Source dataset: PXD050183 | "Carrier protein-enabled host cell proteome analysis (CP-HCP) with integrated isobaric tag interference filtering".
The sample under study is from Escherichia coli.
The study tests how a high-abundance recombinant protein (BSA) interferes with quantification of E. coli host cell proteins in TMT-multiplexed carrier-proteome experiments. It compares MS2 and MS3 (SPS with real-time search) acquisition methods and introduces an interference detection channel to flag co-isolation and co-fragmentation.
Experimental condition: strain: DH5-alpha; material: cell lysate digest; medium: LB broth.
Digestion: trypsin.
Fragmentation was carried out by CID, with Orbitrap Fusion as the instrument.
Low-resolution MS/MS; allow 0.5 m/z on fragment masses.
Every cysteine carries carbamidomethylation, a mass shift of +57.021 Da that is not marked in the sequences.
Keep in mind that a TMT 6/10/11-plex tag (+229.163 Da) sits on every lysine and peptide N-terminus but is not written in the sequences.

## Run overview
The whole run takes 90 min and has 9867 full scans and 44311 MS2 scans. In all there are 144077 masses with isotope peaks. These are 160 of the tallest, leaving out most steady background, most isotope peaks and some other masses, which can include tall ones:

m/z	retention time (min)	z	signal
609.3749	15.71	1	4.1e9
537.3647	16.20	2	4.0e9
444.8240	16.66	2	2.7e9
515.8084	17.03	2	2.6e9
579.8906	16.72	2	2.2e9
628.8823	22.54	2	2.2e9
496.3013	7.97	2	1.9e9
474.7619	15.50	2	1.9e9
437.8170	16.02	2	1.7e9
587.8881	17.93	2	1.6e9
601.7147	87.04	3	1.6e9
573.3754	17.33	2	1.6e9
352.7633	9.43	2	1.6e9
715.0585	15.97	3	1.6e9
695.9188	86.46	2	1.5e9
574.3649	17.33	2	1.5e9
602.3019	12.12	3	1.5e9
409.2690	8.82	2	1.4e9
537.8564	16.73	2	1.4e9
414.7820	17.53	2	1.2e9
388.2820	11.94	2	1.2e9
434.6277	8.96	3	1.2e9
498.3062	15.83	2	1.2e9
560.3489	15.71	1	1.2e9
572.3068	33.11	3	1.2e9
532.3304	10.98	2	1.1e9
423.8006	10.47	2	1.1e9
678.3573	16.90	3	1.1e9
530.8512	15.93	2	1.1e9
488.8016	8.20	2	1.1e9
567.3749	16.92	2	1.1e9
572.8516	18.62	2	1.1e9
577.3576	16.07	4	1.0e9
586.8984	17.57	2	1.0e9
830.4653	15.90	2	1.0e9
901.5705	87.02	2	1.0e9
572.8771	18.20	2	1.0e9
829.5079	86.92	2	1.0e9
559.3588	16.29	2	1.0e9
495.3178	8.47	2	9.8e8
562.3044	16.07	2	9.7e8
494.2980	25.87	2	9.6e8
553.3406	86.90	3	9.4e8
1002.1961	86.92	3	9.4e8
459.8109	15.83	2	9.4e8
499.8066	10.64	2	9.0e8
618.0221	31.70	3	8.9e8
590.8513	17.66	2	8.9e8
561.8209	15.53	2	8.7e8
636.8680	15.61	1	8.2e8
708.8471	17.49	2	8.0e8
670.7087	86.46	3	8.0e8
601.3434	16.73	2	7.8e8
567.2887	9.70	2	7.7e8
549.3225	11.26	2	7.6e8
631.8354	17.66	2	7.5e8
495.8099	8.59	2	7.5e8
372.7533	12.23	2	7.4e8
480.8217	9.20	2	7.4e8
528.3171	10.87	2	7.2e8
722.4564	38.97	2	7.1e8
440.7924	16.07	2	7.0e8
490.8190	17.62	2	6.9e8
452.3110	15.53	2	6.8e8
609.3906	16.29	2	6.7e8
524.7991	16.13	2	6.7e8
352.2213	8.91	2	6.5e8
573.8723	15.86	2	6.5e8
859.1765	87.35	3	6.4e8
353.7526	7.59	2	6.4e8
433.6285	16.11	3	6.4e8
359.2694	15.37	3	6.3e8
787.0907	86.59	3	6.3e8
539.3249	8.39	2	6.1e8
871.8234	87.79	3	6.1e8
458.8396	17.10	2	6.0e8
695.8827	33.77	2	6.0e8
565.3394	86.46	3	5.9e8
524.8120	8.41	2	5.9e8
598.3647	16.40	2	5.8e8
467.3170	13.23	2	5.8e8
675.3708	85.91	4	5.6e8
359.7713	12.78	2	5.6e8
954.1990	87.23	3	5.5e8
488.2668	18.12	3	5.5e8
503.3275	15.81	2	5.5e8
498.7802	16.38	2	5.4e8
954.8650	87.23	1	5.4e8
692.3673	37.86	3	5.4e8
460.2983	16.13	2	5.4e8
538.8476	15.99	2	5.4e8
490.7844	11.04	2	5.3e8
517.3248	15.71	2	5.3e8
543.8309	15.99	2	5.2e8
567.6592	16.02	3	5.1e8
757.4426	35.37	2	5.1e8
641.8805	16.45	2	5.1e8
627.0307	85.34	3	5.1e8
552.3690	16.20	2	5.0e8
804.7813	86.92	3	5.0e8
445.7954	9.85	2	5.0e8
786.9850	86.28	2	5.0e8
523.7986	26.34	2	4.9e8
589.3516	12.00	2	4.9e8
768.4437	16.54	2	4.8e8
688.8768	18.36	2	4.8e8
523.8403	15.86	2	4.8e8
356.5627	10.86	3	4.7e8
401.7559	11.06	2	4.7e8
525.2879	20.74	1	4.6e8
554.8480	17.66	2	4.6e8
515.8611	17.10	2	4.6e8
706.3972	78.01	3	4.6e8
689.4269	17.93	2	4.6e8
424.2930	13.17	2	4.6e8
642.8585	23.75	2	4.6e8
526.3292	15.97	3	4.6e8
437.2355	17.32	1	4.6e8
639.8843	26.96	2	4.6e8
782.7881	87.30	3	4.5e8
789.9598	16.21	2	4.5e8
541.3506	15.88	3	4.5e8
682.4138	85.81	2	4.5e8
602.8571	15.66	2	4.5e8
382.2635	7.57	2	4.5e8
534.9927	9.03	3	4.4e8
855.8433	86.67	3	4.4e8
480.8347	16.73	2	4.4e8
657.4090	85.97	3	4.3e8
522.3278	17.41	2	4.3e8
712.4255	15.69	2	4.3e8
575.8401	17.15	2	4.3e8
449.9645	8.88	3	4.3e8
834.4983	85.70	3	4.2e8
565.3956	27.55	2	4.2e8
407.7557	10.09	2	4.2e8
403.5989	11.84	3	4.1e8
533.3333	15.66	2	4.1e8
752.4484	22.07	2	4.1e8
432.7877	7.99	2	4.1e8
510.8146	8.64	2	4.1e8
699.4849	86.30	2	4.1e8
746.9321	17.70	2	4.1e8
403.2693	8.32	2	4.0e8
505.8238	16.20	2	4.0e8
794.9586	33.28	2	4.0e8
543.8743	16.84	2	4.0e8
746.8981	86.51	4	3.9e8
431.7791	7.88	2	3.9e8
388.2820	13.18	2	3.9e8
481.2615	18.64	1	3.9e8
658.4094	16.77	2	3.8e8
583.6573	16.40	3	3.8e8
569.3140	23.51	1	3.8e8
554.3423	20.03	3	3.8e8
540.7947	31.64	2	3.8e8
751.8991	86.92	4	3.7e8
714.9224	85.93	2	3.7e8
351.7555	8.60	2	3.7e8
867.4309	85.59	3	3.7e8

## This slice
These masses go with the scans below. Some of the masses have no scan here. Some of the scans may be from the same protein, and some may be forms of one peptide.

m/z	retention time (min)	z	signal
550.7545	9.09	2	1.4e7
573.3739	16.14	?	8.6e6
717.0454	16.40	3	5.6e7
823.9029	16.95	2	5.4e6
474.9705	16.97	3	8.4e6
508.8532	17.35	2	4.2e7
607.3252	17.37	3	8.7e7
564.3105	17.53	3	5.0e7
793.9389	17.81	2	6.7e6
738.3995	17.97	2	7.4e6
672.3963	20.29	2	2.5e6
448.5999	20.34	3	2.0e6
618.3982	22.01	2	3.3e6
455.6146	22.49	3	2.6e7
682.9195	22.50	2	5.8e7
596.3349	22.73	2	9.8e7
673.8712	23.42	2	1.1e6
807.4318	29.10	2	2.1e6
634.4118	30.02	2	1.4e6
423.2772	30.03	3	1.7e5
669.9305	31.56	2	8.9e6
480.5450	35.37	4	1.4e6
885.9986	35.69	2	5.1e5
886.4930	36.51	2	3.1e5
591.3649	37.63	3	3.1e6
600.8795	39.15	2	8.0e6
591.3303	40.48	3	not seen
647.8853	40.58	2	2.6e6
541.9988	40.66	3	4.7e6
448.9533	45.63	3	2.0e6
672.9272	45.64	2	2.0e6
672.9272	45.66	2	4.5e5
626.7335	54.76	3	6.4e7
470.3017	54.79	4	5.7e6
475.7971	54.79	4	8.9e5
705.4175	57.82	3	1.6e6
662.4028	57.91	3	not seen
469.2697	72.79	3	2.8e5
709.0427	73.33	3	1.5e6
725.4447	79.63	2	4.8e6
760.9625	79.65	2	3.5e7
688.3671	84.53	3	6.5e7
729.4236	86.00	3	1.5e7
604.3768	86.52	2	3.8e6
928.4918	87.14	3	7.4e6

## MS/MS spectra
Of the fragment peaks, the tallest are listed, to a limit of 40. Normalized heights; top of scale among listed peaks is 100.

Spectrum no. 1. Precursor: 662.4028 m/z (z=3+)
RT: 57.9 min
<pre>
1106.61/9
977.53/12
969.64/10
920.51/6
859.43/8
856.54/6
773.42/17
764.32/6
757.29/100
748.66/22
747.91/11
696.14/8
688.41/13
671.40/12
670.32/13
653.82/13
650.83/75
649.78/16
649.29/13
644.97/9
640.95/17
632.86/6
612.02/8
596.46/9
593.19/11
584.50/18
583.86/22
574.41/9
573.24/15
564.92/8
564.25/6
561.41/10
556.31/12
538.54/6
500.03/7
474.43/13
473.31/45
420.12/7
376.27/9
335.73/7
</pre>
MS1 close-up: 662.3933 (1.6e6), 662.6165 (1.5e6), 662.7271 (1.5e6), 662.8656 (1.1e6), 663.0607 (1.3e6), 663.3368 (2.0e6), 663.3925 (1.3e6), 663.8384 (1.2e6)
Fragment assignments: 376.27 y1; 473.31 y2; 574.41 y3; 688.41 y4; 856.54 b7; 969.64 b8; 564.25 b10²⁺; 593.19 b11²⁺; 649.78 b12²⁺; 757.29 b14²⁺; 670.32 y4-H2O; 500.03 y8-H2O²⁺; 583.86 b11-H2O²⁺; 747.91 b14-H2O²⁺; 556.31 b3 or y3-H2O; 474.43 y2 isotope
Best match: VNLGATAIGTGLNTPK (prob. 90%)
Source protein: Aspartate ammonia-lyase (aspA, Q8XDS0)

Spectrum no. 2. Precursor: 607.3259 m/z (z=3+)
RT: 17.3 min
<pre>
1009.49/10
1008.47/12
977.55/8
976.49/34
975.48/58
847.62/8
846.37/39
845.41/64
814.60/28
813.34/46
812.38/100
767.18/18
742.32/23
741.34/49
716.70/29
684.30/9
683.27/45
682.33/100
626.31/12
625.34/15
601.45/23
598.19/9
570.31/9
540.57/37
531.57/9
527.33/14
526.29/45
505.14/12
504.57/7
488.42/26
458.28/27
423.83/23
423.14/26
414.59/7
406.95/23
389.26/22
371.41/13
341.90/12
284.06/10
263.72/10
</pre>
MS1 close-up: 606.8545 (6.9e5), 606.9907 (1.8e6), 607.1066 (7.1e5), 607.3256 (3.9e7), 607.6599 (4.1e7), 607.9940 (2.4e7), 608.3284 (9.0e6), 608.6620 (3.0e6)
Fragment assignments: 389.26 y3; 526.29 y4; 263.72 y4²⁺; 625.34 y5; 682.33 y6; 341.90 y6²⁺; 845.41 y7; 423.14 y7²⁺; 1008.47 y8; 505.14 y8²⁺; 540.57 y9²⁺; 458.28 b2; 741.34 b5; 812.38 b6; 975.48 b7; 488.42 b7²⁺; 716.70 b11²⁺; 767.18 b12²⁺; 814.60 b13-H2O²⁺; 598.19 b9²⁺ or y10²⁺; 601.45 p-H2O³⁺; 683.27 y6 isotope; 742.32 b5 isotope; 813.34 b6 isotope; 846.37 y7 isotope; 976.49 b7 isotope
Best match: EVPADAYYGVHTLR (prob. 99%)
Source protein: Aspartate ammonia-lyase (aspA, Q8XDS0)

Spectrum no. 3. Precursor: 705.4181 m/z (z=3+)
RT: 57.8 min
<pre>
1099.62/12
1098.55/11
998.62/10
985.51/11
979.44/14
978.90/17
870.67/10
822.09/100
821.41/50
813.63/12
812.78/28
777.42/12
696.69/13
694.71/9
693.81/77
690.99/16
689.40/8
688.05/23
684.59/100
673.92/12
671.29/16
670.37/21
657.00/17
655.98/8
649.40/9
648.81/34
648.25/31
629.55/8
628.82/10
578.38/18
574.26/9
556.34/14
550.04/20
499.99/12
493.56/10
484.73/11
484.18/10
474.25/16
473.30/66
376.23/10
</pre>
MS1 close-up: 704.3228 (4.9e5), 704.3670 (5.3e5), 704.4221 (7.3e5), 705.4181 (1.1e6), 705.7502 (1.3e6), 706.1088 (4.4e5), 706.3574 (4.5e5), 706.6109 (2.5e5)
Compared with scan 1, the neutral mass is about 129.05 Da heavier. Shared peaks include that scan's y1, y2 and y3. Shifted by that mass, divided by the ion's charge: scan 1's b7 to 985.51 (b8 here), b8 to 1098.55 (b9 here), b10²⁺ to 628.82 (b11²⁺ here), b14²⁺ to 821.41 (b15²⁺ here).
Fragment assignments: 376.23 y1; 473.30 y2; 574.26 y3; 985.51 b8; 493.56 b8²⁺; 1098.55 b9; 550.04 b9²⁺; 578.38 b10²⁺; 628.82 b11²⁺; 821.41 b15²⁺; 670.37 y4-H2O; 648.25 b12-H2O²⁺; 556.34 y3-H2O or y9-H2O²⁺; 474.25 y2 isotope
Best match: EVNLGATAIGTGLNTPK (prob. 90%)
Source protein: Aspartate ammonia-lyase (aspA, Q8XDS0)

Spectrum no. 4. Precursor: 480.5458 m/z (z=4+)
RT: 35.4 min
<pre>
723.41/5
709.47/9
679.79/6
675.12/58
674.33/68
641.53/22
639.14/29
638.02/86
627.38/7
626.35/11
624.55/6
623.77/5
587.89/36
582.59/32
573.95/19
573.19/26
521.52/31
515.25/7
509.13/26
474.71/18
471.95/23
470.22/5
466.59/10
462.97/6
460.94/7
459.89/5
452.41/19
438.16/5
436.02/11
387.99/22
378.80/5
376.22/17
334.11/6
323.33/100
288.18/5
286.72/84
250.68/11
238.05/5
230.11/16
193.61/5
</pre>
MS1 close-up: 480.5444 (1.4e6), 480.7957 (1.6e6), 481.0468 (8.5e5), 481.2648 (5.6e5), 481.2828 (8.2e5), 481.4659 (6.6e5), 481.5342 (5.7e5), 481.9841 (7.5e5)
Fragment assignments: 376.22 y1; 323.33 y3²⁺; 387.99 y4²⁺; 582.59 y7²⁺; 674.33 y9²⁺; 193.61 b1²⁺; 286.72 b3²⁺; 638.02 b9²⁺; 626.35 b4-NH3; 452.41 b6²⁺ or y5²⁺; 509.13 y6²⁺ or b7²⁺
Best match: RADAIFIEELRK (prob. 99%)
Source protein: GMP synthase [glutamine-hydrolyzing] (guaA, P64295)

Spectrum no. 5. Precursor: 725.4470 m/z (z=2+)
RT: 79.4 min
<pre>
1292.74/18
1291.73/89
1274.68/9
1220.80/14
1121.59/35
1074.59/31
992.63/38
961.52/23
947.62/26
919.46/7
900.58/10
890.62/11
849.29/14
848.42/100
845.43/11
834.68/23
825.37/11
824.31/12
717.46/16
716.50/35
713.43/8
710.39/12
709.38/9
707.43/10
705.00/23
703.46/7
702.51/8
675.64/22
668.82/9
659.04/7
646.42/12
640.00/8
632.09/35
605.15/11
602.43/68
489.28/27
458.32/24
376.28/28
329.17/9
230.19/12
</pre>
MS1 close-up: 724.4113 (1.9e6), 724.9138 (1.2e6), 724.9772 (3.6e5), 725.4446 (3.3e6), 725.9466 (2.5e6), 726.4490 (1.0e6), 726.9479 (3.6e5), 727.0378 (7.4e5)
Fragment assignments: 376.28 y1; 489.28 y2; 602.43 y3; 717.46 y4; 845.43 y5; 992.63 y6; 1121.59 y7; 329.17 b1; 458.32 b2; 848.42 b5; 961.52 b6; 1074.59 b7; 716.50 p-H2O²⁺; 849.29 b5 isotope
Best match: VEFQDILK (prob. 99%)
Source protein: Aspartate ammonia-lyase (aspA, Q8XDS0)

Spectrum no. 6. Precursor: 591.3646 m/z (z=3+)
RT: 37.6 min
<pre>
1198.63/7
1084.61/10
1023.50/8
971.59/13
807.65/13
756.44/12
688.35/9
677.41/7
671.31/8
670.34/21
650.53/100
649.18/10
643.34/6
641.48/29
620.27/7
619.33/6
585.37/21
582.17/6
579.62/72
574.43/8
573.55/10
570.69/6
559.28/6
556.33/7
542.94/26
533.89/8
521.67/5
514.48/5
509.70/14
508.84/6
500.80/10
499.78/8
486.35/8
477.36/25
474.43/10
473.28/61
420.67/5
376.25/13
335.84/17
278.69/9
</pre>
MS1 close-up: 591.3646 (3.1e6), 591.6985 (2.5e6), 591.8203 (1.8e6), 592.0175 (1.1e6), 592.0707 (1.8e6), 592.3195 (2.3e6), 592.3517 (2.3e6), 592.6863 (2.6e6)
Against scan 1, the neutral mass is about 213.11 Da lighter. Recurring here: that scan's y1, y2 and y4. Moved by the same mass, divided by the ion's charge: scan 1's b7 to 643.34 (b5 here), b8 to 756.44 (b6 here), b11²⁺ to 486.35 (b9²⁺ here), b12²⁺ to 542.94 (b10²⁺ here), b14²⁺ to 650.53 (b12²⁺ here).
Fragment assignments: 376.25 y1; 473.28 y2; 688.35 y4; 508.84 y8²⁺; 643.34 b5; 756.44 b6; 971.59 b9; 486.35 b9²⁺; 1084.61 b10; 542.94 b10²⁺; 1198.63 b11; 650.53 b12²⁺; 670.34 y4-H2O; 499.78 y8-H2O²⁺; 477.36 b9-H2O²⁺; 533.89 b10-H2O²⁺; 641.48 b12-H2O²⁺; 585.37 p-H2O³⁺; 474.43 y2 isotope
Best match: LGATAIGTGLNTPK (prob. 99%)
Source protein: Aspartate ammonia-lyase (aspA, Q8XDS0)

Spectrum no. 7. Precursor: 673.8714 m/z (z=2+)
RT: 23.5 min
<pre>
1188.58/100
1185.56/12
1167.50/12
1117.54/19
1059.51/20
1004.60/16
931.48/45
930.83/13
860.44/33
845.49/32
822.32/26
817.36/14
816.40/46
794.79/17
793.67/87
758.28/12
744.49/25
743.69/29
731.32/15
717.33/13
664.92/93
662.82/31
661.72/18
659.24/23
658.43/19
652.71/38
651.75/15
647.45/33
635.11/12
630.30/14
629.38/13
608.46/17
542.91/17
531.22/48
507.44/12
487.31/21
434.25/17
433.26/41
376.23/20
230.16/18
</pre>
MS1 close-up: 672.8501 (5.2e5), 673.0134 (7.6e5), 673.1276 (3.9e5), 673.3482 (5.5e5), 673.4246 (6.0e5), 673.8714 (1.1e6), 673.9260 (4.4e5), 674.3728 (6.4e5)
Fragment assignments: 487.31 y4; 717.33 y6; 816.40 y7; 931.48 y8; 531.22 b2; 630.30 b3; 731.32 b4; 860.44 b5; 1059.51 b7; 664.92 p-H2O²⁺; 817.36 y7 isotope
Best match: WDVTEAQIR (prob. 99%)
Source protein: GMP synthase [glutamine-hydrolyzing] (guaA, P64295)

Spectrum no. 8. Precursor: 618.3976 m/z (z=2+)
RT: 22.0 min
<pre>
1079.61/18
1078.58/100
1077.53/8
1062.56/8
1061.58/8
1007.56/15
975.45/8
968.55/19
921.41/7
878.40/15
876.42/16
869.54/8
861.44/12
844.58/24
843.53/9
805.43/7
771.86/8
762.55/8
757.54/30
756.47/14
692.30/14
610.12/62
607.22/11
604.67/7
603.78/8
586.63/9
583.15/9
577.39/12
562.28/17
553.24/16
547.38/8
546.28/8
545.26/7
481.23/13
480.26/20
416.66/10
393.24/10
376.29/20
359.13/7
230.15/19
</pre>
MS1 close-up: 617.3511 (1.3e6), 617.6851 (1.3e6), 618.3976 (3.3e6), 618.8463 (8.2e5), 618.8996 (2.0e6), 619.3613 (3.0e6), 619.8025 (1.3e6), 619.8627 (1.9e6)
Fragment assignments: 376.29 y1; 546.28 y3; 756.47 y5; 843.53 y6; 393.24 b1; 480.26 b2; 577.39 b3; 359.13 y1-NH3
Best match: YSPLAVK (prob. 98%)
Source protein: Aspartate ammonia-lyase (aspA, Q8XDS0)

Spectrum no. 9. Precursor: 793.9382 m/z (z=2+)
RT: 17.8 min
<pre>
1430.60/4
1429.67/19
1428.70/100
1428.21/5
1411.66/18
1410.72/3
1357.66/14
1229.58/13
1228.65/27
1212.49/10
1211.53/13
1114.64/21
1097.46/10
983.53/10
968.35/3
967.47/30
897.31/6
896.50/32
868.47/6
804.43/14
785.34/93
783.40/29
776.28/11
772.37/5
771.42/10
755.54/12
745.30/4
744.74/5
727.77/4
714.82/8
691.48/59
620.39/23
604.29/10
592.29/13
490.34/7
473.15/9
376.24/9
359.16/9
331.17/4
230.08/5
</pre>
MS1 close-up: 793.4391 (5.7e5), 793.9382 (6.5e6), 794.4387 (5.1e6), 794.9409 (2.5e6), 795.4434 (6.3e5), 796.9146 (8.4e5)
Fragment assignments: 376.24 y1; 490.34 y2; 604.29 y3; 691.48 y4; 804.43 y5; 967.47 y6; 1114.64 y7; 1228.65 y8; 359.16 b1; 473.15 b2; 620.39 b3; 783.40 b4; 896.50 b5; 983.53 b6; 1097.46 b7; 1211.53 b8; 331.17 a1; 592.29 a3; 868.47 a5; 785.34 p-H2O²⁺; 897.31 b5 isotope; 968.35 y6 isotope; 1212.49 b8 isotope; 1229.58 y8 isotope
Best match: ENFYISNNK (prob. 99%)
Source protein: Aspartate ammonia-lyase (aspA, Q8XDS0)

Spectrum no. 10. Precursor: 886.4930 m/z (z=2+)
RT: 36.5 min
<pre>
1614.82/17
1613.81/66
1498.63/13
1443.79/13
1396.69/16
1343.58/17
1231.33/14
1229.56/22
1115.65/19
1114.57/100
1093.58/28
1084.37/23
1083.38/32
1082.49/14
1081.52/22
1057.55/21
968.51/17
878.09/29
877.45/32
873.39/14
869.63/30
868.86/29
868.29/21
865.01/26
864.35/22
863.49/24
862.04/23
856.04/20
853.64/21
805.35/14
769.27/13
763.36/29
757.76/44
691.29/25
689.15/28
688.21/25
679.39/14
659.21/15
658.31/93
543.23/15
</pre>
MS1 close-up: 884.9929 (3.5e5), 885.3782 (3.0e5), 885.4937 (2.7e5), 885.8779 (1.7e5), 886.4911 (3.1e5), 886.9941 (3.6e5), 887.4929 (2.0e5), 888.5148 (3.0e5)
Against scan 9, the neutral mass is about 185.11 Da heavier. The peaks in common include scan 9's y4 and y7. Moved by the same mass: that scan's b2 to 658.31 (b4 here), b3 to 805.35 (b5 here), b4 to 968.51 (b6 here), b5 to 1081.52 (b7 here), b8 to 1396.69 (b10 here).
Fragment assignments: 691.29 y4; 1114.57 y7; 1229.56 y8; 543.23 b3; 658.31 b4; 805.35 b5; 968.51 b6; 1081.52 b7; 1396.69 b10; 877.45 p-H2O²⁺; 659.21 b4 isotope; 1082.49 b7 isotope; 1115.65 y7 isotope
Best match: AIEN(+0.98)FYISNNK (prob. 99%)
Source protein: Aspartate ammonia-lyase (aspA, Q8XDS0)

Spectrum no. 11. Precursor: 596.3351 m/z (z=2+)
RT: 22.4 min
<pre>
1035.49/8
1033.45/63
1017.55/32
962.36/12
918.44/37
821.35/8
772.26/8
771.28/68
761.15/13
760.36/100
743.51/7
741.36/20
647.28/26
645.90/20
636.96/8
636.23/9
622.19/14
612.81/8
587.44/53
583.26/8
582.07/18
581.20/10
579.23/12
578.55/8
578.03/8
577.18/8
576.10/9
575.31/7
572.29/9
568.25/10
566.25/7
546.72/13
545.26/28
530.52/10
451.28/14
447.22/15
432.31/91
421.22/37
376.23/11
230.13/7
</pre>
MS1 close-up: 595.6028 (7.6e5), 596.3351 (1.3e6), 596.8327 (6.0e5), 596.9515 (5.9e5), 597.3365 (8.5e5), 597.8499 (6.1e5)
Fragment assignments: 421.22 y3; 647.28 y5; 760.36 y6; 432.31 b2; 545.26 b3; 771.28 b5; 918.44 b6; 1017.55 b7; 587.44 p-H2O²⁺; 772.26 b5 isotope
Best match: SDIPEFVR (prob. 98%)
Source protein: Aspartate ammonia-lyase (aspA, Q8XDS0)

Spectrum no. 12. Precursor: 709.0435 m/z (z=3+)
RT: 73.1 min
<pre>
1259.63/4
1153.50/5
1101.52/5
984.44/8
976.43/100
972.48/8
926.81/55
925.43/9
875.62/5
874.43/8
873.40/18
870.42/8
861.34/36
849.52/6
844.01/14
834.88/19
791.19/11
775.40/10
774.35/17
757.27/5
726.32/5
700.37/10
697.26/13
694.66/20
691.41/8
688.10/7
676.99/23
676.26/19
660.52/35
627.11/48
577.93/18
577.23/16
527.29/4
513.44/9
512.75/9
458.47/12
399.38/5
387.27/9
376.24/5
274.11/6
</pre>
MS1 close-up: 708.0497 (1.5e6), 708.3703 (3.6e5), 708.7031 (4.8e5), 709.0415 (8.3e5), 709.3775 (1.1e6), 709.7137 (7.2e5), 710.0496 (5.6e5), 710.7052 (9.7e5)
Fragment assignments: 274.11 y2; 387.27 y3; 458.47 y4; 660.52 y6; 774.35 y7; 873.40 y8; 972.48 y9; 1101.52 y10; 700.37 y13²⁺; 726.32 b4; 925.43 b6; 512.75 b7²⁺; 1153.50 b8; 577.23 b8²⁺; 627.11 b9²⁺; 676.26 b10²⁺; 791.19 b12²⁺; 834.88 b13²⁺; 870.42 b14²⁺; 926.81 b15²⁺; 976.43 b16²⁺; 527.29 y5-H2O; 757.27 y7-NH3; 691.41 y13-H2O²⁺; 861.34 b14-H2O²⁺ or b14-NH3²⁺; 775.40 y7 isotope; 874.43 y8 isotope
Best match: EFGYAQVEVVNDSALVR (prob. 99%)
Source protein: GMP synthase [glutamine-hydrolyzing] (guaA, P64295)

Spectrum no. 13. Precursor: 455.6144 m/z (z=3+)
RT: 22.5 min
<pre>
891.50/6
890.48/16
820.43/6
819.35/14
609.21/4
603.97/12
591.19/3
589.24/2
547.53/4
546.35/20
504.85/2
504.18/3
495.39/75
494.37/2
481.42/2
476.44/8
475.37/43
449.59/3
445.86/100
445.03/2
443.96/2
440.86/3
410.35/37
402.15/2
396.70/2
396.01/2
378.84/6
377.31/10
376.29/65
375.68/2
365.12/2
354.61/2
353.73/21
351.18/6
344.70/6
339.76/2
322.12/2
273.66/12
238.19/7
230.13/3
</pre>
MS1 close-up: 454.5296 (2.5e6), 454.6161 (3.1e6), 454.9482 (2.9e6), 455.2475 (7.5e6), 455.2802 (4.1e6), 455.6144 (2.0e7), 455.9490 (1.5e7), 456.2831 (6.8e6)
Relative to scan 8, the neutral mass is about 129.04 Da heavier. Shared peaks include that scan's y1 and y3. Shifted by that mass: scan 8's b2 to 609.21 (b3 here).
Fragment assignments: 376.29 y1; 475.37 y2; 238.19 y2²⁺; 546.35 y3; 273.66 y3²⁺; 378.84 y5²⁺; 609.21 b3; 353.73 b4²⁺; 819.35 b5; 410.35 b5²⁺; 890.48 b6; 445.86 b6²⁺; 495.39 b7²⁺; 591.19 b3-H2O; 344.70 b4-H2O²⁺; 377.31 y1 isotope; 476.44 y2 isotope; 547.53 y3 isotope; 820.43 b5 isotope; 891.50 b6 isotope
Best match: EYSPLAVK (prob. 99%)
Source protein: Aspartate ammonia-lyase (aspA, Q8XDS0)

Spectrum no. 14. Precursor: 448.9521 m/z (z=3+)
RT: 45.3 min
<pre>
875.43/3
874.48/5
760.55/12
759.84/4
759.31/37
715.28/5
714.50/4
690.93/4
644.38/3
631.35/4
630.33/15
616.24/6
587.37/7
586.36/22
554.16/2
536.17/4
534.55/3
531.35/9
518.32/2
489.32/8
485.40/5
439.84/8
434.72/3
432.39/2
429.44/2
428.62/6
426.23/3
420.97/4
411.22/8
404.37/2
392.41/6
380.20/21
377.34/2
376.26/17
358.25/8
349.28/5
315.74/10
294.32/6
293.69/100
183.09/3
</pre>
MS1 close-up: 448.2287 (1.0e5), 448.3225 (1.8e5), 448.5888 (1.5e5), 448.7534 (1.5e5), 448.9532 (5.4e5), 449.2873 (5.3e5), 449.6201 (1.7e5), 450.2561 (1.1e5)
Fragment assignments: 376.26 y1; 489.32 y2; 586.36 y3; 293.69 y3²⁺; 531.35 b3; 630.33 b4; 315.74 b4²⁺; 759.31 b5; 380.20 b5²⁺; 485.40 b7²⁺; 358.25 y4²⁺ or y1-H2O; 377.34 y1 isotope; 587.37 y3 isotope; 631.35 b4 isotope
Best match: MGLVEPLK (prob. 99%)
Source protein: GMP synthase [glutamine-hydrolyzing] (guaA, P64295)

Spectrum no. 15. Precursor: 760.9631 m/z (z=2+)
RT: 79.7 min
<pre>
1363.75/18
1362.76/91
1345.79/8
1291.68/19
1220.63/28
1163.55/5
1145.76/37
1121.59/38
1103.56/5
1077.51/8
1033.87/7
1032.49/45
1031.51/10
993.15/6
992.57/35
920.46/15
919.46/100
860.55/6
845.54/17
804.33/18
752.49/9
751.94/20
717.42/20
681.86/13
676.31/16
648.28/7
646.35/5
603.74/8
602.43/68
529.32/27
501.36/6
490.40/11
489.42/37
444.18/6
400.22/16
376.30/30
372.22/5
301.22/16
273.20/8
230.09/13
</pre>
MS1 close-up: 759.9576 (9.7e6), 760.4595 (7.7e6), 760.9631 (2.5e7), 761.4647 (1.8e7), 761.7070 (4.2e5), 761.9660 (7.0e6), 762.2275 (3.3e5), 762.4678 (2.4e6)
Compared with scan 5, this peptide measures about 71.03 Da heavier. The two peak together, so the shorter may have broken off the longer in the ion source. Shared peaks include that scan's y1, y2, y3, y4, y5, y6 and y7. Shifted by that mass: scan 5's b1 to 400.22 (b2 here), b2 to 529.32 (b3 here), b5 to 919.46 (b6 here), b6 to 1032.49 (b7 here), b7 to 1145.76 (b8 here).
Fragment assignments: 376.30 y1; 489.42 y2; 602.43 y3; 717.42 y4; 845.54 y5; 992.57 y6; 1121.59 y7; 1220.63 y8; 301.22 b1; 400.22 b2; 529.32 b3; 676.31 b4; 804.33 b5; 919.46 b6; 1032.49 b7; 1145.76 b8; 1103.56 y7-H2O; 273.20 a1; 372.22 a2; 501.36 a3; 648.28 a4; 751.94 p-H2O²⁺; 490.40 y2 isotope; 920.46 b6 isotope
Best match: AVEFQDILK (prob. 99%)
Source protein: Aspartate ammonia-lyase (aspA, Q8XDS0)

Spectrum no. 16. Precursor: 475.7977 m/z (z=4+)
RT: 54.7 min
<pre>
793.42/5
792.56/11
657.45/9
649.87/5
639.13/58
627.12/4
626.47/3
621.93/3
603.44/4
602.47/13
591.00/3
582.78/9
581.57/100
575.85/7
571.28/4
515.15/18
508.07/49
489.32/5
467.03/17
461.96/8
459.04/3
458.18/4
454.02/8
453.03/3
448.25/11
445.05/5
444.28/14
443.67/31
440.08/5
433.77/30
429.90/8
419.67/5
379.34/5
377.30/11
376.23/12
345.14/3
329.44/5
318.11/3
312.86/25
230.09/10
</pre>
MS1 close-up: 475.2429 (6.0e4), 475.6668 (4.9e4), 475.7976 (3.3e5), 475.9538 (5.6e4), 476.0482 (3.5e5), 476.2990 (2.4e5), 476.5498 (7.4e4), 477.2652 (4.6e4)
Against scan 15, this peptide measures about 379.25 Da heavier. Shared peaks include scan 15's y1, y2 and y3.
Fragment assignments: 376.23 y1; 489.32 y2; 602.47 y3; 508.07 y6²⁺; 621.93 y8²⁺; 657.45 y9²⁺; 379.34 b3²⁺; 443.67 b4²⁺; 581.57 b6²⁺; 649.87 b7²⁺; 603.44 y3 isotope
Best match: KAVEFQDILK + a sodium ion in place of a proton (+21.982 Da) (site open) (prob. 90%)
Source protein: Aspartate ammonia-lyase (aspA, Q8XDS0)

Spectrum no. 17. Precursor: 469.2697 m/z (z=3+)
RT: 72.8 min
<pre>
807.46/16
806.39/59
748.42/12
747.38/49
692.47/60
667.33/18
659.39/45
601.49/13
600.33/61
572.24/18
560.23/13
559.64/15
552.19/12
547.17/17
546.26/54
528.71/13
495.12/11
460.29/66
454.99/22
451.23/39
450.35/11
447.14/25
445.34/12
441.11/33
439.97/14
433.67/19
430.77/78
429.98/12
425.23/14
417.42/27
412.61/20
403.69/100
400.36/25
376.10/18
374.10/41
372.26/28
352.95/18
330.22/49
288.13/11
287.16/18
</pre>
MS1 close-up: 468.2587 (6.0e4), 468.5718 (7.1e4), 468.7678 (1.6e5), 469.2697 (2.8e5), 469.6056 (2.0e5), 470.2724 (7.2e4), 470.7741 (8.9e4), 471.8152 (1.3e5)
Fragment assignments: 546.26 y4; 659.39 y5; 330.22 y5²⁺; 806.39 y6; 403.69 y6²⁺; 460.29 y7²⁺; 600.33 b4; 747.38 b5; 374.10 b5²⁺; 430.77 b6²⁺; 560.23 b8²⁺; 547.17 y4 isotope; 601.49 b4 isotope; 748.42 b5 isotope; 807.46 y6 isotope
Best match: ADAIFIEELR (prob. 99%)
Source protein: GMP synthase [glutamine-hydrolyzing] (guaA, P64295)

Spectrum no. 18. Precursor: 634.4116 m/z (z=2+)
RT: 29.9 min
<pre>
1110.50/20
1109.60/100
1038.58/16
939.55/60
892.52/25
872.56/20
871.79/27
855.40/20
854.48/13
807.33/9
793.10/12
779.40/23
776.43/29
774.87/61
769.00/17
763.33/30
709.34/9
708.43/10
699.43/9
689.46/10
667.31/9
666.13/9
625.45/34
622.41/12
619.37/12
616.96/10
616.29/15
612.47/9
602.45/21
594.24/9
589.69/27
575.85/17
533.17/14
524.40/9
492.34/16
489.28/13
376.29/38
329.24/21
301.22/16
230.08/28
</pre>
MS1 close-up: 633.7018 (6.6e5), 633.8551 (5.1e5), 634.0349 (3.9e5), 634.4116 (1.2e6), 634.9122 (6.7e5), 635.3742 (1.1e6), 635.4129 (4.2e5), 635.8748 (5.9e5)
Fragment assignments: 376.29 y1; 489.28 y2; 602.45 y3; 689.46 y4; 776.43 y5; 939.55 y6; 329.24 b1; 492.34 b2; 779.40 b5; 892.52 b6; 301.22 a1; 625.45 p-H2O²⁺
Best match: VYSSLIK (prob. 99%)
Source protein: Aspartate ammonia-lyase (aspA, Q8XDS0)

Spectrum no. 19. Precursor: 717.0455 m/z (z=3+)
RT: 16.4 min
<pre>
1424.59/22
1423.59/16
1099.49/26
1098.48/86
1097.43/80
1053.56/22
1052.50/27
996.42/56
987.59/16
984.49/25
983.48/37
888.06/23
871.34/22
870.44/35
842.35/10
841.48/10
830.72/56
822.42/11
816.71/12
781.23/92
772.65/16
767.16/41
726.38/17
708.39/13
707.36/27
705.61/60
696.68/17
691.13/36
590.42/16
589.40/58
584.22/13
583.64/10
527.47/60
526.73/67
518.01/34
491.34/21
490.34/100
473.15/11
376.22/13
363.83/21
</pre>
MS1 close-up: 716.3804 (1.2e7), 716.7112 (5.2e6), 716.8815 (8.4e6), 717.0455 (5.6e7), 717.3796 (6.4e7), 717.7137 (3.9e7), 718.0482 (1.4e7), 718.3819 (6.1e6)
Fragment assignments: 376.22 y1; 490.34 y2; 589.40 y3; 726.38 y4; 363.83 y4²⁺; 841.48 y5; 1052.50 y7; 526.73 y7²⁺; 584.22 y8²⁺; 707.36 b4; 870.44 b5; 983.48 b6; 1097.43 b7; 1423.59 b10; 781.23 b11²⁺; 830.72 b12²⁺; 491.34 y2 isotope; 590.42 y3 isotope; 871.34 b5 isotope; 984.49 b6 isotope; 1053.56 y7 isotope
Best match: GEYQYLNPNDHVNK (prob. 99%)
Source protein: Aspartate ammonia-lyase (aspA, Q8XDS0)

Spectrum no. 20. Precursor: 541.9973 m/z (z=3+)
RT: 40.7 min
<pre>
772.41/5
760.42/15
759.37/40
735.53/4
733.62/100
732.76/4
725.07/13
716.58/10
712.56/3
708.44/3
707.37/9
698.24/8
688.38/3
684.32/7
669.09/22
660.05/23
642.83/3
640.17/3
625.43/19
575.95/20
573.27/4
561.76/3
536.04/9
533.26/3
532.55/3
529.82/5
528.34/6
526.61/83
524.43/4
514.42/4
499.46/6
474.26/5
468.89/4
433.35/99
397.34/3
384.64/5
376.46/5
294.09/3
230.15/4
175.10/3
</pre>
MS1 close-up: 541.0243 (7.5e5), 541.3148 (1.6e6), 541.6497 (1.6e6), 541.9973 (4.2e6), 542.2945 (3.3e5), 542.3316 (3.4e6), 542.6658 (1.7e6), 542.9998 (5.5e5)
Fragment assignments: 175.10 y1; 474.26 y4; 573.27 y5; 759.37 y6; 433.35 b3²⁺; 526.61 b4²⁺; 575.95 b5²⁺; 625.43 b6²⁺; 669.09 b7²⁺; 660.05 b7-H2O²⁺; 716.58 b8-H2O²⁺; 536.04 p-H2O³⁺; 760.42 y6 isotope
Best match: KYDWVVSLR (prob. 99%)
Source protein: GMP synthase [glutamine-hydrolyzing] (guaA, P64295)

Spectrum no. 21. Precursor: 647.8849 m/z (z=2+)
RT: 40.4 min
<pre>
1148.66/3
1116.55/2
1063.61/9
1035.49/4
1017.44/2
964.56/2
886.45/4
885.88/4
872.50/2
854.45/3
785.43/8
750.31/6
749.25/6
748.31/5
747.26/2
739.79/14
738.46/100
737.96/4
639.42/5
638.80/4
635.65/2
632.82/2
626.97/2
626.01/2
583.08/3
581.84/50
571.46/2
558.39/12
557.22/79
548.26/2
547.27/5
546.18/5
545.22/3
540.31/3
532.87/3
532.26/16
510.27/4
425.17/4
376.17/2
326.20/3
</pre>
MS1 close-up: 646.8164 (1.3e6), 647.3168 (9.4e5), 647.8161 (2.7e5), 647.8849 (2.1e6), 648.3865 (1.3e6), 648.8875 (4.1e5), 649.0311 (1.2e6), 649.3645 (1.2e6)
Fragment assignments: 557.22 y5; 738.46 b5; 964.56 b7; 1063.61 b8; 425.17 b2-H2O; 558.39 y5 isotope
Best match: VNPVVPEVVN (prob. 99%)
Source protein: Aspartate ammonia-lyase (aspA, Q8XDS0)

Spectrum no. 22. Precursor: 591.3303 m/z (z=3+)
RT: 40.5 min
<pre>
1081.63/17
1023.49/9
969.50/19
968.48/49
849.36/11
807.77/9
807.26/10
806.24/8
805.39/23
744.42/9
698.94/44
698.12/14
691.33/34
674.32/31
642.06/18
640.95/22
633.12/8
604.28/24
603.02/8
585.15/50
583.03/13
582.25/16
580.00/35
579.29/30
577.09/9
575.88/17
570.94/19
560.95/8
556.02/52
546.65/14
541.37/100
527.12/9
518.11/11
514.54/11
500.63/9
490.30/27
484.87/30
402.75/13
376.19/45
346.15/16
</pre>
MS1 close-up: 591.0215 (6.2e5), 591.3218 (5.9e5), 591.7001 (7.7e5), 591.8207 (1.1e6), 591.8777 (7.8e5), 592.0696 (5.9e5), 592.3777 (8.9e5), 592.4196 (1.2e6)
Same neutral mass as scan 10, at another charge, but 4 min later. Recurring here: that scan's b5, b6, b7 and y4.
Fragment assignments: 376.19 y1; 490.30 y2; 604.28 y3; 691.33 y4; 346.15 y4²⁺; 402.75 y5²⁺; 805.39 b5; 968.48 b6; 484.87 b6²⁺; 1081.63 b7; 541.37 b7²⁺; 698.94 b10²⁺; 674.32 y4-NH3; 575.88 b8-H2O²⁺; 806.24 b5 isotope; 969.50 b6 isotope
Best match: AIEN(+0.98)FYISNNK (prob. 90%)
Source protein: Aspartate ammonia-lyase (aspA, Q8XDS0)

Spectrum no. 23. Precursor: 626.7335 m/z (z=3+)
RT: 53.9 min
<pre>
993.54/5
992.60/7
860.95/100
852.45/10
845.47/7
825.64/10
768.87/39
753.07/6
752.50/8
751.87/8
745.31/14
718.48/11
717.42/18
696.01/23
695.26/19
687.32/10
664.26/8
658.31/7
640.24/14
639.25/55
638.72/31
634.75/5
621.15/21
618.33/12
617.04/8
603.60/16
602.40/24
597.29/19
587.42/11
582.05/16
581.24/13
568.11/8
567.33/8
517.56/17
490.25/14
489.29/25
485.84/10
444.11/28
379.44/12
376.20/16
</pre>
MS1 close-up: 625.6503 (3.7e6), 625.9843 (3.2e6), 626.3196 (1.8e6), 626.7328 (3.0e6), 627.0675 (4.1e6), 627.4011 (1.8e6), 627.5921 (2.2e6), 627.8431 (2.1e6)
Relative to scan 16, this peptide measures about 21.98 Da lighter. Shared peaks include scan 16's b3²⁺, b6²⁺, y1, y2 and y3. Moved by the same mass, divided by the ion's charge: that scan's b7²⁺ to 639.25.
Fragment assignments: 376.20 y1; 489.29 y2; 602.40 y3; 717.42 y4; 845.47 y5; 992.60 y6; 587.42 b1; 658.31 b2; 379.44 b3²⁺; 517.56 b5²⁺; 581.24 b6²⁺; 639.25 b7²⁺; 695.26 b8²⁺; 751.87 b9²⁺; 718.48 y4 isotope; 993.54 y6 isotope
Best match: KAVEFQDILK (prob. 99%)
Source protein: Aspartate ammonia-lyase (aspA, Q8XDS0)

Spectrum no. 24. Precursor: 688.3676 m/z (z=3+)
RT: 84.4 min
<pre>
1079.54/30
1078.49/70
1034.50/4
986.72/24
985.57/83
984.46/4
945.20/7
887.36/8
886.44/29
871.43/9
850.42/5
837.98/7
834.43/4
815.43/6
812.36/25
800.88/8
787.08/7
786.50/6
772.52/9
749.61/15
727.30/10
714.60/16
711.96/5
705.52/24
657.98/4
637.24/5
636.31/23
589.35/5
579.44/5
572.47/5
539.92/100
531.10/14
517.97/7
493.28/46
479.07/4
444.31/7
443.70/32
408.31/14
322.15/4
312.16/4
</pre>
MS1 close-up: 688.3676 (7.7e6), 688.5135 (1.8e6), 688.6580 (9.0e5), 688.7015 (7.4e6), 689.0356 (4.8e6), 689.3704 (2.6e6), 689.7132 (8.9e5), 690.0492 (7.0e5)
Fragment assignments: 322.15 y2; 636.31 y5; 850.42 y7; 1078.49 y9; 539.92 y9²⁺; 589.35 y10²⁺; 572.47 b3; 815.43 b5; 408.31 b5²⁺; 886.44 b6; 443.70 b6²⁺; 985.57 b7; 493.28 b7²⁺; 657.98 b10²⁺; 714.60 b11²⁺; 871.43 b14²⁺; 945.20 b15²⁺; 705.52 b11-H2O²⁺; 637.24 y5 isotope; 887.36 b6 isotope; 986.72 b7 isotope; 1079.54 y9 isotope
Best match: TQLQDAVPMTLGQEFR (prob. 99%)
Source protein: Aspartate ammonia-lyase (aspA, Q8XDS0)

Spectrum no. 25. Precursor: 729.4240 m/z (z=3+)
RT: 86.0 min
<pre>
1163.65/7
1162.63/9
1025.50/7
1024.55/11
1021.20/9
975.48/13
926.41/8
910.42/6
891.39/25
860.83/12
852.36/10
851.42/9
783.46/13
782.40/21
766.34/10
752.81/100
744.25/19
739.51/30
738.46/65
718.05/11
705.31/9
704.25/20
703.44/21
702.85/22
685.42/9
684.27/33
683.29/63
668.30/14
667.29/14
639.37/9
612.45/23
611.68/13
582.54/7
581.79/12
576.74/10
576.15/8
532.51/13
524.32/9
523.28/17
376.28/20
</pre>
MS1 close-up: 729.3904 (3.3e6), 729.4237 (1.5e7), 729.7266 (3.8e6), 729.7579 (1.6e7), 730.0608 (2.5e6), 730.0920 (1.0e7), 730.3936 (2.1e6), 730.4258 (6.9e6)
Fragment assignments: 376.28 y1; 523.28 y2; 683.29 y3; 782.40 y4; 910.42 y5; 1024.55 y6; 611.68 y8²⁺; 639.37 b4; 738.46 b5; 532.51 b8²⁺; 1162.63 b9; 581.79 b9²⁺; 702.85 b11²⁺; 752.81 b12²⁺; 667.29 y9-H2O²⁺; 684.27 y3 isotope; 739.51 b5 isotope; 783.46 y4 isotope; 1025.50 y6 isotope; 1163.65 b9 isotope
Best match: VNPVVPEVVNQVCFK (prob. 99%)
Source protein: Aspartate ammonia-lyase (aspA, Q8XDS0)

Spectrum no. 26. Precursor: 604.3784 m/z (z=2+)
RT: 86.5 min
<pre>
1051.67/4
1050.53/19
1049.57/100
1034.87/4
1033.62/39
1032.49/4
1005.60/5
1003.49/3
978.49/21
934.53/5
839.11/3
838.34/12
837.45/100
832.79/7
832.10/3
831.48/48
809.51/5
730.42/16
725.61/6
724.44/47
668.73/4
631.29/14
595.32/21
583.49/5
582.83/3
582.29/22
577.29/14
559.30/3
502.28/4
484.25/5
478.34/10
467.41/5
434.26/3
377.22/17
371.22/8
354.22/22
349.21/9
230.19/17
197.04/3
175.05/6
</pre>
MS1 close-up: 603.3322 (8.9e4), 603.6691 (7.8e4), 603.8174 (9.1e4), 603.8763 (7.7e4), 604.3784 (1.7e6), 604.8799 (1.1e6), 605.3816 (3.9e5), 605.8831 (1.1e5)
Fragment assignments: 175.05 y1; 371.22 y3; 484.25 y4; 631.29 y5; 730.42 y6; 831.48 y7; 377.22 b1; 478.34 b2; 577.29 b3; 724.44 b4; 837.45 b5; 934.53 b6; 1033.62 b7; 354.22 y3-NH3; 467.41 y4-NH3; 559.30 b3-H2O; 349.21 a1; 809.51 a5; 1005.60 a7; 595.32 p-H2O²⁺; 725.61 b4 isotope; 838.34 b5 isotope
Best match: FTVFLPVR (prob. 99%)
Source protein: GMP synthase [glutamine-hydrolyzing] (guaA, P64295)

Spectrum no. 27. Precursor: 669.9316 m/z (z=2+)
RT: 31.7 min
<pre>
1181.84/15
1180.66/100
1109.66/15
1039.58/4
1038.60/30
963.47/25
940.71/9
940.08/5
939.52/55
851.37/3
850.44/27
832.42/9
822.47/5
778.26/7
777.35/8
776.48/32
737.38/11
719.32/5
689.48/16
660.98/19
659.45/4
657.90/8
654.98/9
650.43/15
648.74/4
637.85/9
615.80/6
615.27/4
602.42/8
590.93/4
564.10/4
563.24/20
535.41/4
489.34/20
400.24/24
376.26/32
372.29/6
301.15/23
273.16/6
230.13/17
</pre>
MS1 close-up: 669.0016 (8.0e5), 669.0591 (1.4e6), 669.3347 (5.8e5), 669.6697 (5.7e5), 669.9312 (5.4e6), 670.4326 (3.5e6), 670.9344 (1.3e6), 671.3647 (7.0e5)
Against scan 18, this peptide measures about 71.04 Da heavier. Recurring here: scan 18's y1, y2, y3, y4, y5 and y6. Moved by the same mass: scan 18's b1 to 400.24 (b2 here), b2 to 563.24 (b3 here), b5 to 850.44 (b6 here), b6 to 963.47 (b7 here).
Fragment assignments: 376.26 y1; 489.34 y2; 602.42 y3; 689.48 y4; 776.48 y5; 939.52 y6; 1038.60 y7; 301.15 b1; 400.24 b2; 563.24 b3; 650.43 b4; 737.38 b5; 850.44 b6; 963.47 b7; 719.32 b5-H2O; 832.42 b6-H2O; 273.16 a1; 372.29 a2; 535.41 a3; 822.47 a6; 660.98 p-H2O²⁺; 564.10 b3 isotope; 777.35 y5 isotope; 851.37 b6 isotope; 1039.58 y7 isotope
Best match: AVYSSLIK (prob. 99%)
Source protein: Aspartate ammonia-lyase (aspA, Q8XDS0)

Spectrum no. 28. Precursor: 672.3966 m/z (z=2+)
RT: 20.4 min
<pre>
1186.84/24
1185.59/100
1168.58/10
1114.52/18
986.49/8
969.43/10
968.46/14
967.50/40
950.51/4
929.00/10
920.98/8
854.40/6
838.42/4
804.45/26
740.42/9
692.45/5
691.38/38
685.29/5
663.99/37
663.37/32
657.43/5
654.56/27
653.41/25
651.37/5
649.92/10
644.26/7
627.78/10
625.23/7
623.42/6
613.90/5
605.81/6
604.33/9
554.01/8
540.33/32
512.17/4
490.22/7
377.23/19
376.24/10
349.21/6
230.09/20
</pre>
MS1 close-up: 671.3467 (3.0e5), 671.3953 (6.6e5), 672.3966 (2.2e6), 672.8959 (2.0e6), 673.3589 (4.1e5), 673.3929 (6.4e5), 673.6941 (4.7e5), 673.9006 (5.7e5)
Relative to scan 9, this peptide measures about 243.08 Da lighter. The peaks in common include that scan's y1, y2, y3, y4, y5 and y6. Moved by the same mass: scan 9's b3 to 377.23 (b1 here), b4 to 540.33 (b2 here), b5 to 653.41 (b3 here), b6 to 740.42 (b4 here), b7 to 854.40 (b5 here).
Fragment assignments: 376.24 y1; 490.22 y2; 604.33 y3; 691.38 y4; 804.45 y5; 967.50 y6; 377.23 b1; 540.33 b2; 653.41 b3; 740.42 b4; 854.40 b5; 349.21 a1; 512.17 a2; 625.23 a3; 663.37 p-H2O²⁺; 692.45 y4 isotope
Best match: FYISNNK (prob. 99%)
Source protein: Aspartate ammonia-lyase (aspA, Q8XDS0)

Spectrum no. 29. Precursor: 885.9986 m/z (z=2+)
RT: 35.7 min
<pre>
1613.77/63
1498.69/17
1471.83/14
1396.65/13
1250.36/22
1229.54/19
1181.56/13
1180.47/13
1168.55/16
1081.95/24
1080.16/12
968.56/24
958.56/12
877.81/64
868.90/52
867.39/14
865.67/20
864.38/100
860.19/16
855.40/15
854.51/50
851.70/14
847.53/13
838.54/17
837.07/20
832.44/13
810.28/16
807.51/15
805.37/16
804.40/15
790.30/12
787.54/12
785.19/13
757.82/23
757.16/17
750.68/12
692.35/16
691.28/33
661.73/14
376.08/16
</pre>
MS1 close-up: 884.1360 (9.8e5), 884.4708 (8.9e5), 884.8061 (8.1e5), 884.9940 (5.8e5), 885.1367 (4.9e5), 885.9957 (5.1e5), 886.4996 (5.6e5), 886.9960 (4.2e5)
Fragment assignments: 376.08 y1; 691.28 y4; 804.40 y5 or b5; 877.81 p-NH3²⁺; 692.35 y4 isotope
Best match: AIENFYISNNK (prob. 90%)
Source protein: Aspartate ammonia-lyase (aspA, Q8XDS0)

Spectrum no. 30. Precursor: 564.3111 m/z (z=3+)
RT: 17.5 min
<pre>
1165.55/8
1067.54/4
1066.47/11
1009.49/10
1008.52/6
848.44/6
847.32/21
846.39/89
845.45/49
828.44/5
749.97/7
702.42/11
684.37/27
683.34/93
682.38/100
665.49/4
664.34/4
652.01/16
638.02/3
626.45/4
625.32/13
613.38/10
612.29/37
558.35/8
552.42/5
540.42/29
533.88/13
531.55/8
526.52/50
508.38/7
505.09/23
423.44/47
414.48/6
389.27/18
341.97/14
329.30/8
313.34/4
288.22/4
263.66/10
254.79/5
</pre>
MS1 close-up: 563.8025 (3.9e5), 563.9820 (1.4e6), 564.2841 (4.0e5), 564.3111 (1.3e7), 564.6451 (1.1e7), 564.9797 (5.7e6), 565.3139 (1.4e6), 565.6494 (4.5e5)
Against scan 2, the neutral mass is about 129.04 Da lighter. Shared peaks include that scan's y4²⁺, y5, y6, y6²⁺, y7, y7²⁺, y8 and y9²⁺. Shifted by that mass, divided by the ion's charge: that scan's b2 to 329.30 (b1 here), b5 to 612.29 (b4 here), b7 to 846.39 (b6 here), b11²⁺ to 652.01 (b10²⁺ here), b12²⁺ to 702.42 (b11²⁺ here).
Fragment assignments: 288.22 y2; 389.27 y3; 526.52 y4; 263.66 y4²⁺; 625.32 y5; 313.34 y5²⁺; 682.38 y6; 341.97 y6²⁺; 845.45 y7; 423.44 y7²⁺; 1008.52 y8; 540.42 y9²⁺; 329.30 b1; 612.29 b4; 846.39 b6; 1009.49 b7; 1066.47 b8; 533.88 b8²⁺; 1165.55 b9; 652.01 b10²⁺; 702.42 b11²⁺; 508.38 y4-H2O; 664.34 y6-H2O; 749.97 b12-H2O²⁺; 505.09 b7²⁺ or y8²⁺; 558.35 p-H2O³⁺; 613.38 b4 isotope; 626.45 y5 isotope; 847.32 b6 isotope; 1067.54 b8 isotope
Best match: VPADAYYGVHTLR (prob. 99%)
Source protein: Aspartate ammonia-lyase (aspA, Q8XDS0)

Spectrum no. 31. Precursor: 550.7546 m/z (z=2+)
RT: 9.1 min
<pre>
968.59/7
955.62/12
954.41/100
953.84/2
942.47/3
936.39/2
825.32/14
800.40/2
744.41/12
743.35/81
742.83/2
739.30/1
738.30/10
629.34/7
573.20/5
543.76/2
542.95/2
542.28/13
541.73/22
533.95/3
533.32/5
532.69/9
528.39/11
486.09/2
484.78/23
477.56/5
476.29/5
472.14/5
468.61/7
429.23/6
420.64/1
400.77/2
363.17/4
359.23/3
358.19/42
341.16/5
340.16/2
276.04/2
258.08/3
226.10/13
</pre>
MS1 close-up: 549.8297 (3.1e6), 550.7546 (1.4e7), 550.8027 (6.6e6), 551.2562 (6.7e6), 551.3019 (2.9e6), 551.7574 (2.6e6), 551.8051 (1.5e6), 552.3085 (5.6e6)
Fragment assignments: 276.04 y2; 363.17 y3; 738.30 b4; 825.32 b5; 954.41 b6; 258.08 y2-H2O; 476.29 b2-H2O; 936.39 b6-H2O; 541.73 p-H2O²⁺; 739.30 b4 isotope
Best match: YTDESEQ (prob. 85%)
Source protein: Aspartate ammonia-lyase (aspA, Q8XDS0)

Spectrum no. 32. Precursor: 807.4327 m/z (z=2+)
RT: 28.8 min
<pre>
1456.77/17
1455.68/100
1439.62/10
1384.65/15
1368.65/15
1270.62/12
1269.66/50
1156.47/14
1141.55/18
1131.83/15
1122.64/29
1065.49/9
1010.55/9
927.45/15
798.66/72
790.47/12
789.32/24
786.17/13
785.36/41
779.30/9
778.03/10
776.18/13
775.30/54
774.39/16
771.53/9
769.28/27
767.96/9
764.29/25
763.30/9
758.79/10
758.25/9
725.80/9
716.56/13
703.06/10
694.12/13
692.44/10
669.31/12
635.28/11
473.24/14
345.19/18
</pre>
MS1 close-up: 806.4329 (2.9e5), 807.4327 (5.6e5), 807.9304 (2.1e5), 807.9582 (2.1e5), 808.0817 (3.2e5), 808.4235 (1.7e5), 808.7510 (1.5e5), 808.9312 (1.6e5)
Fragment assignments: 1065.49 y9; 1122.64 y10; 1269.66 y11; 635.28 y11²⁺; 764.29 b5; 927.45 b6; 1156.47 b8; 1368.65 b10; 1439.62 b11; 669.31 y6-H2O; 1010.55 b7-H2O; 345.19 y3 or b1; 798.66 p-H2O²⁺; 1270.62 y11 isotope
Best match: DFGSQYTQLVAR (prob. 99%)
Source protein: GMP synthase [glutamine-hydrolyzing] (guaA, P64295)

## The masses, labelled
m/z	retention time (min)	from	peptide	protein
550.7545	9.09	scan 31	YTDESEQ	aspA
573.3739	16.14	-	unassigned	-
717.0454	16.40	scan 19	GEYQYLNPNDHVNK	aspA
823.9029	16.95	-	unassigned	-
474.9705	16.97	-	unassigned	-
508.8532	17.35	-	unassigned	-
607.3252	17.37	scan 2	EVPADAYYGVHTLR	aspA
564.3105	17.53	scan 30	VPADAYYGVHTLR	aspA
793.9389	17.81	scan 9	ENFYISNNK	aspA
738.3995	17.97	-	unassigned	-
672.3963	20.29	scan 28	FYISNNK	aspA
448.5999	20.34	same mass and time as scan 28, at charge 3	FYISNNK	aspA
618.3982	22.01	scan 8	YSPLAVK	aspA
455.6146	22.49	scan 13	EYSPLAVK	aspA
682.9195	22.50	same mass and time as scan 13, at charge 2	EYSPLAVK	aspA
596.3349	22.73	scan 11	SDIPEFVR	aspA
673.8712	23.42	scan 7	WDVTEAQIR	guaA
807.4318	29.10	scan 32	DFGSQYTQLVAR	guaA
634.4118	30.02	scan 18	VYSSLIK	aspA
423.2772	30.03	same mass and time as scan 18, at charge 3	VYSSLIK	aspA
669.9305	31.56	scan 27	AVYSSLIK	aspA
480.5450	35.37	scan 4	RADAIFIEELRK	guaA
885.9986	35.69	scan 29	AIENFYISNNK	aspA
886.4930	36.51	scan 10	AIEN(+0.98)FYISNNK	aspA
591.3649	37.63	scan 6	LGATAIGTGLNTPK	aspA
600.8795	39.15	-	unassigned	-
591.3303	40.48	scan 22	AIEN(+0.98)FYISNNK	aspA
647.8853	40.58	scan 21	VNPVVPEVVN	aspA
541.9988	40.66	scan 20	KYDWVVSLR	guaA
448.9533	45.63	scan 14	MGLVEPLK	guaA
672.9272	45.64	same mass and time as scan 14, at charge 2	MGLVEPLK	guaA
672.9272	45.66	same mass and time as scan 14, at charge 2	MGLVEPLK	guaA
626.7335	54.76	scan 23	KAVEFQDILK	aspA
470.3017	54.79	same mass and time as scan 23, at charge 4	KAVEFQDILK	aspA
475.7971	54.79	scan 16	KAVEFQDILK plus a sodium ion in place of a proton (+21.982 Da), site not determined	aspA
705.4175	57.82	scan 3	EVNLGATAIGTGLNTPK	aspA
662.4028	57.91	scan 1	VNLGATAIGTGLNTPK	aspA
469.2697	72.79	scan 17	ADAIFIEELR	guaA
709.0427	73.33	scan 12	EFGYAQVEVVNDSALVR	guaA
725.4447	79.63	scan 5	VEFQDILK	aspA
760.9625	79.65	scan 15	AVEFQDILK	aspA
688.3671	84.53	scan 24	TQLQDAVPMTLGQEFR	aspA
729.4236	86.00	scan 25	VNPVVPEVVNQVCFK	aspA
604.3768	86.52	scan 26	FTVFLPVR	guaA
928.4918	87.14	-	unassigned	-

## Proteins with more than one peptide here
- Scans 1, 2, 3, 5, 6, 8, 9, 10, 11, 13, 15, 16, 18, 19, 21, 22, 23, 24, 25, 27, 28, 29, 30 and 31: 21 peptides of Aspartate ammonia-lyase (aspA, Q8XDS0). These scans cover residues 16-40, 42-49, 127-140, 155-162, 177-186, 190-205, 227-251, 328-342 and 472-478 of its 478 residues.
- Scans 4, 7, 12, 14, 17, 20, 26 and 32: 8 peptides of GMP synthase [glutamine-hydrolyzing] (guaA, P64295). These scans cover residues 14-25, 39-47, 107-123, 370-377, 426-437, 448-455 and 465-473 of its 525 residues.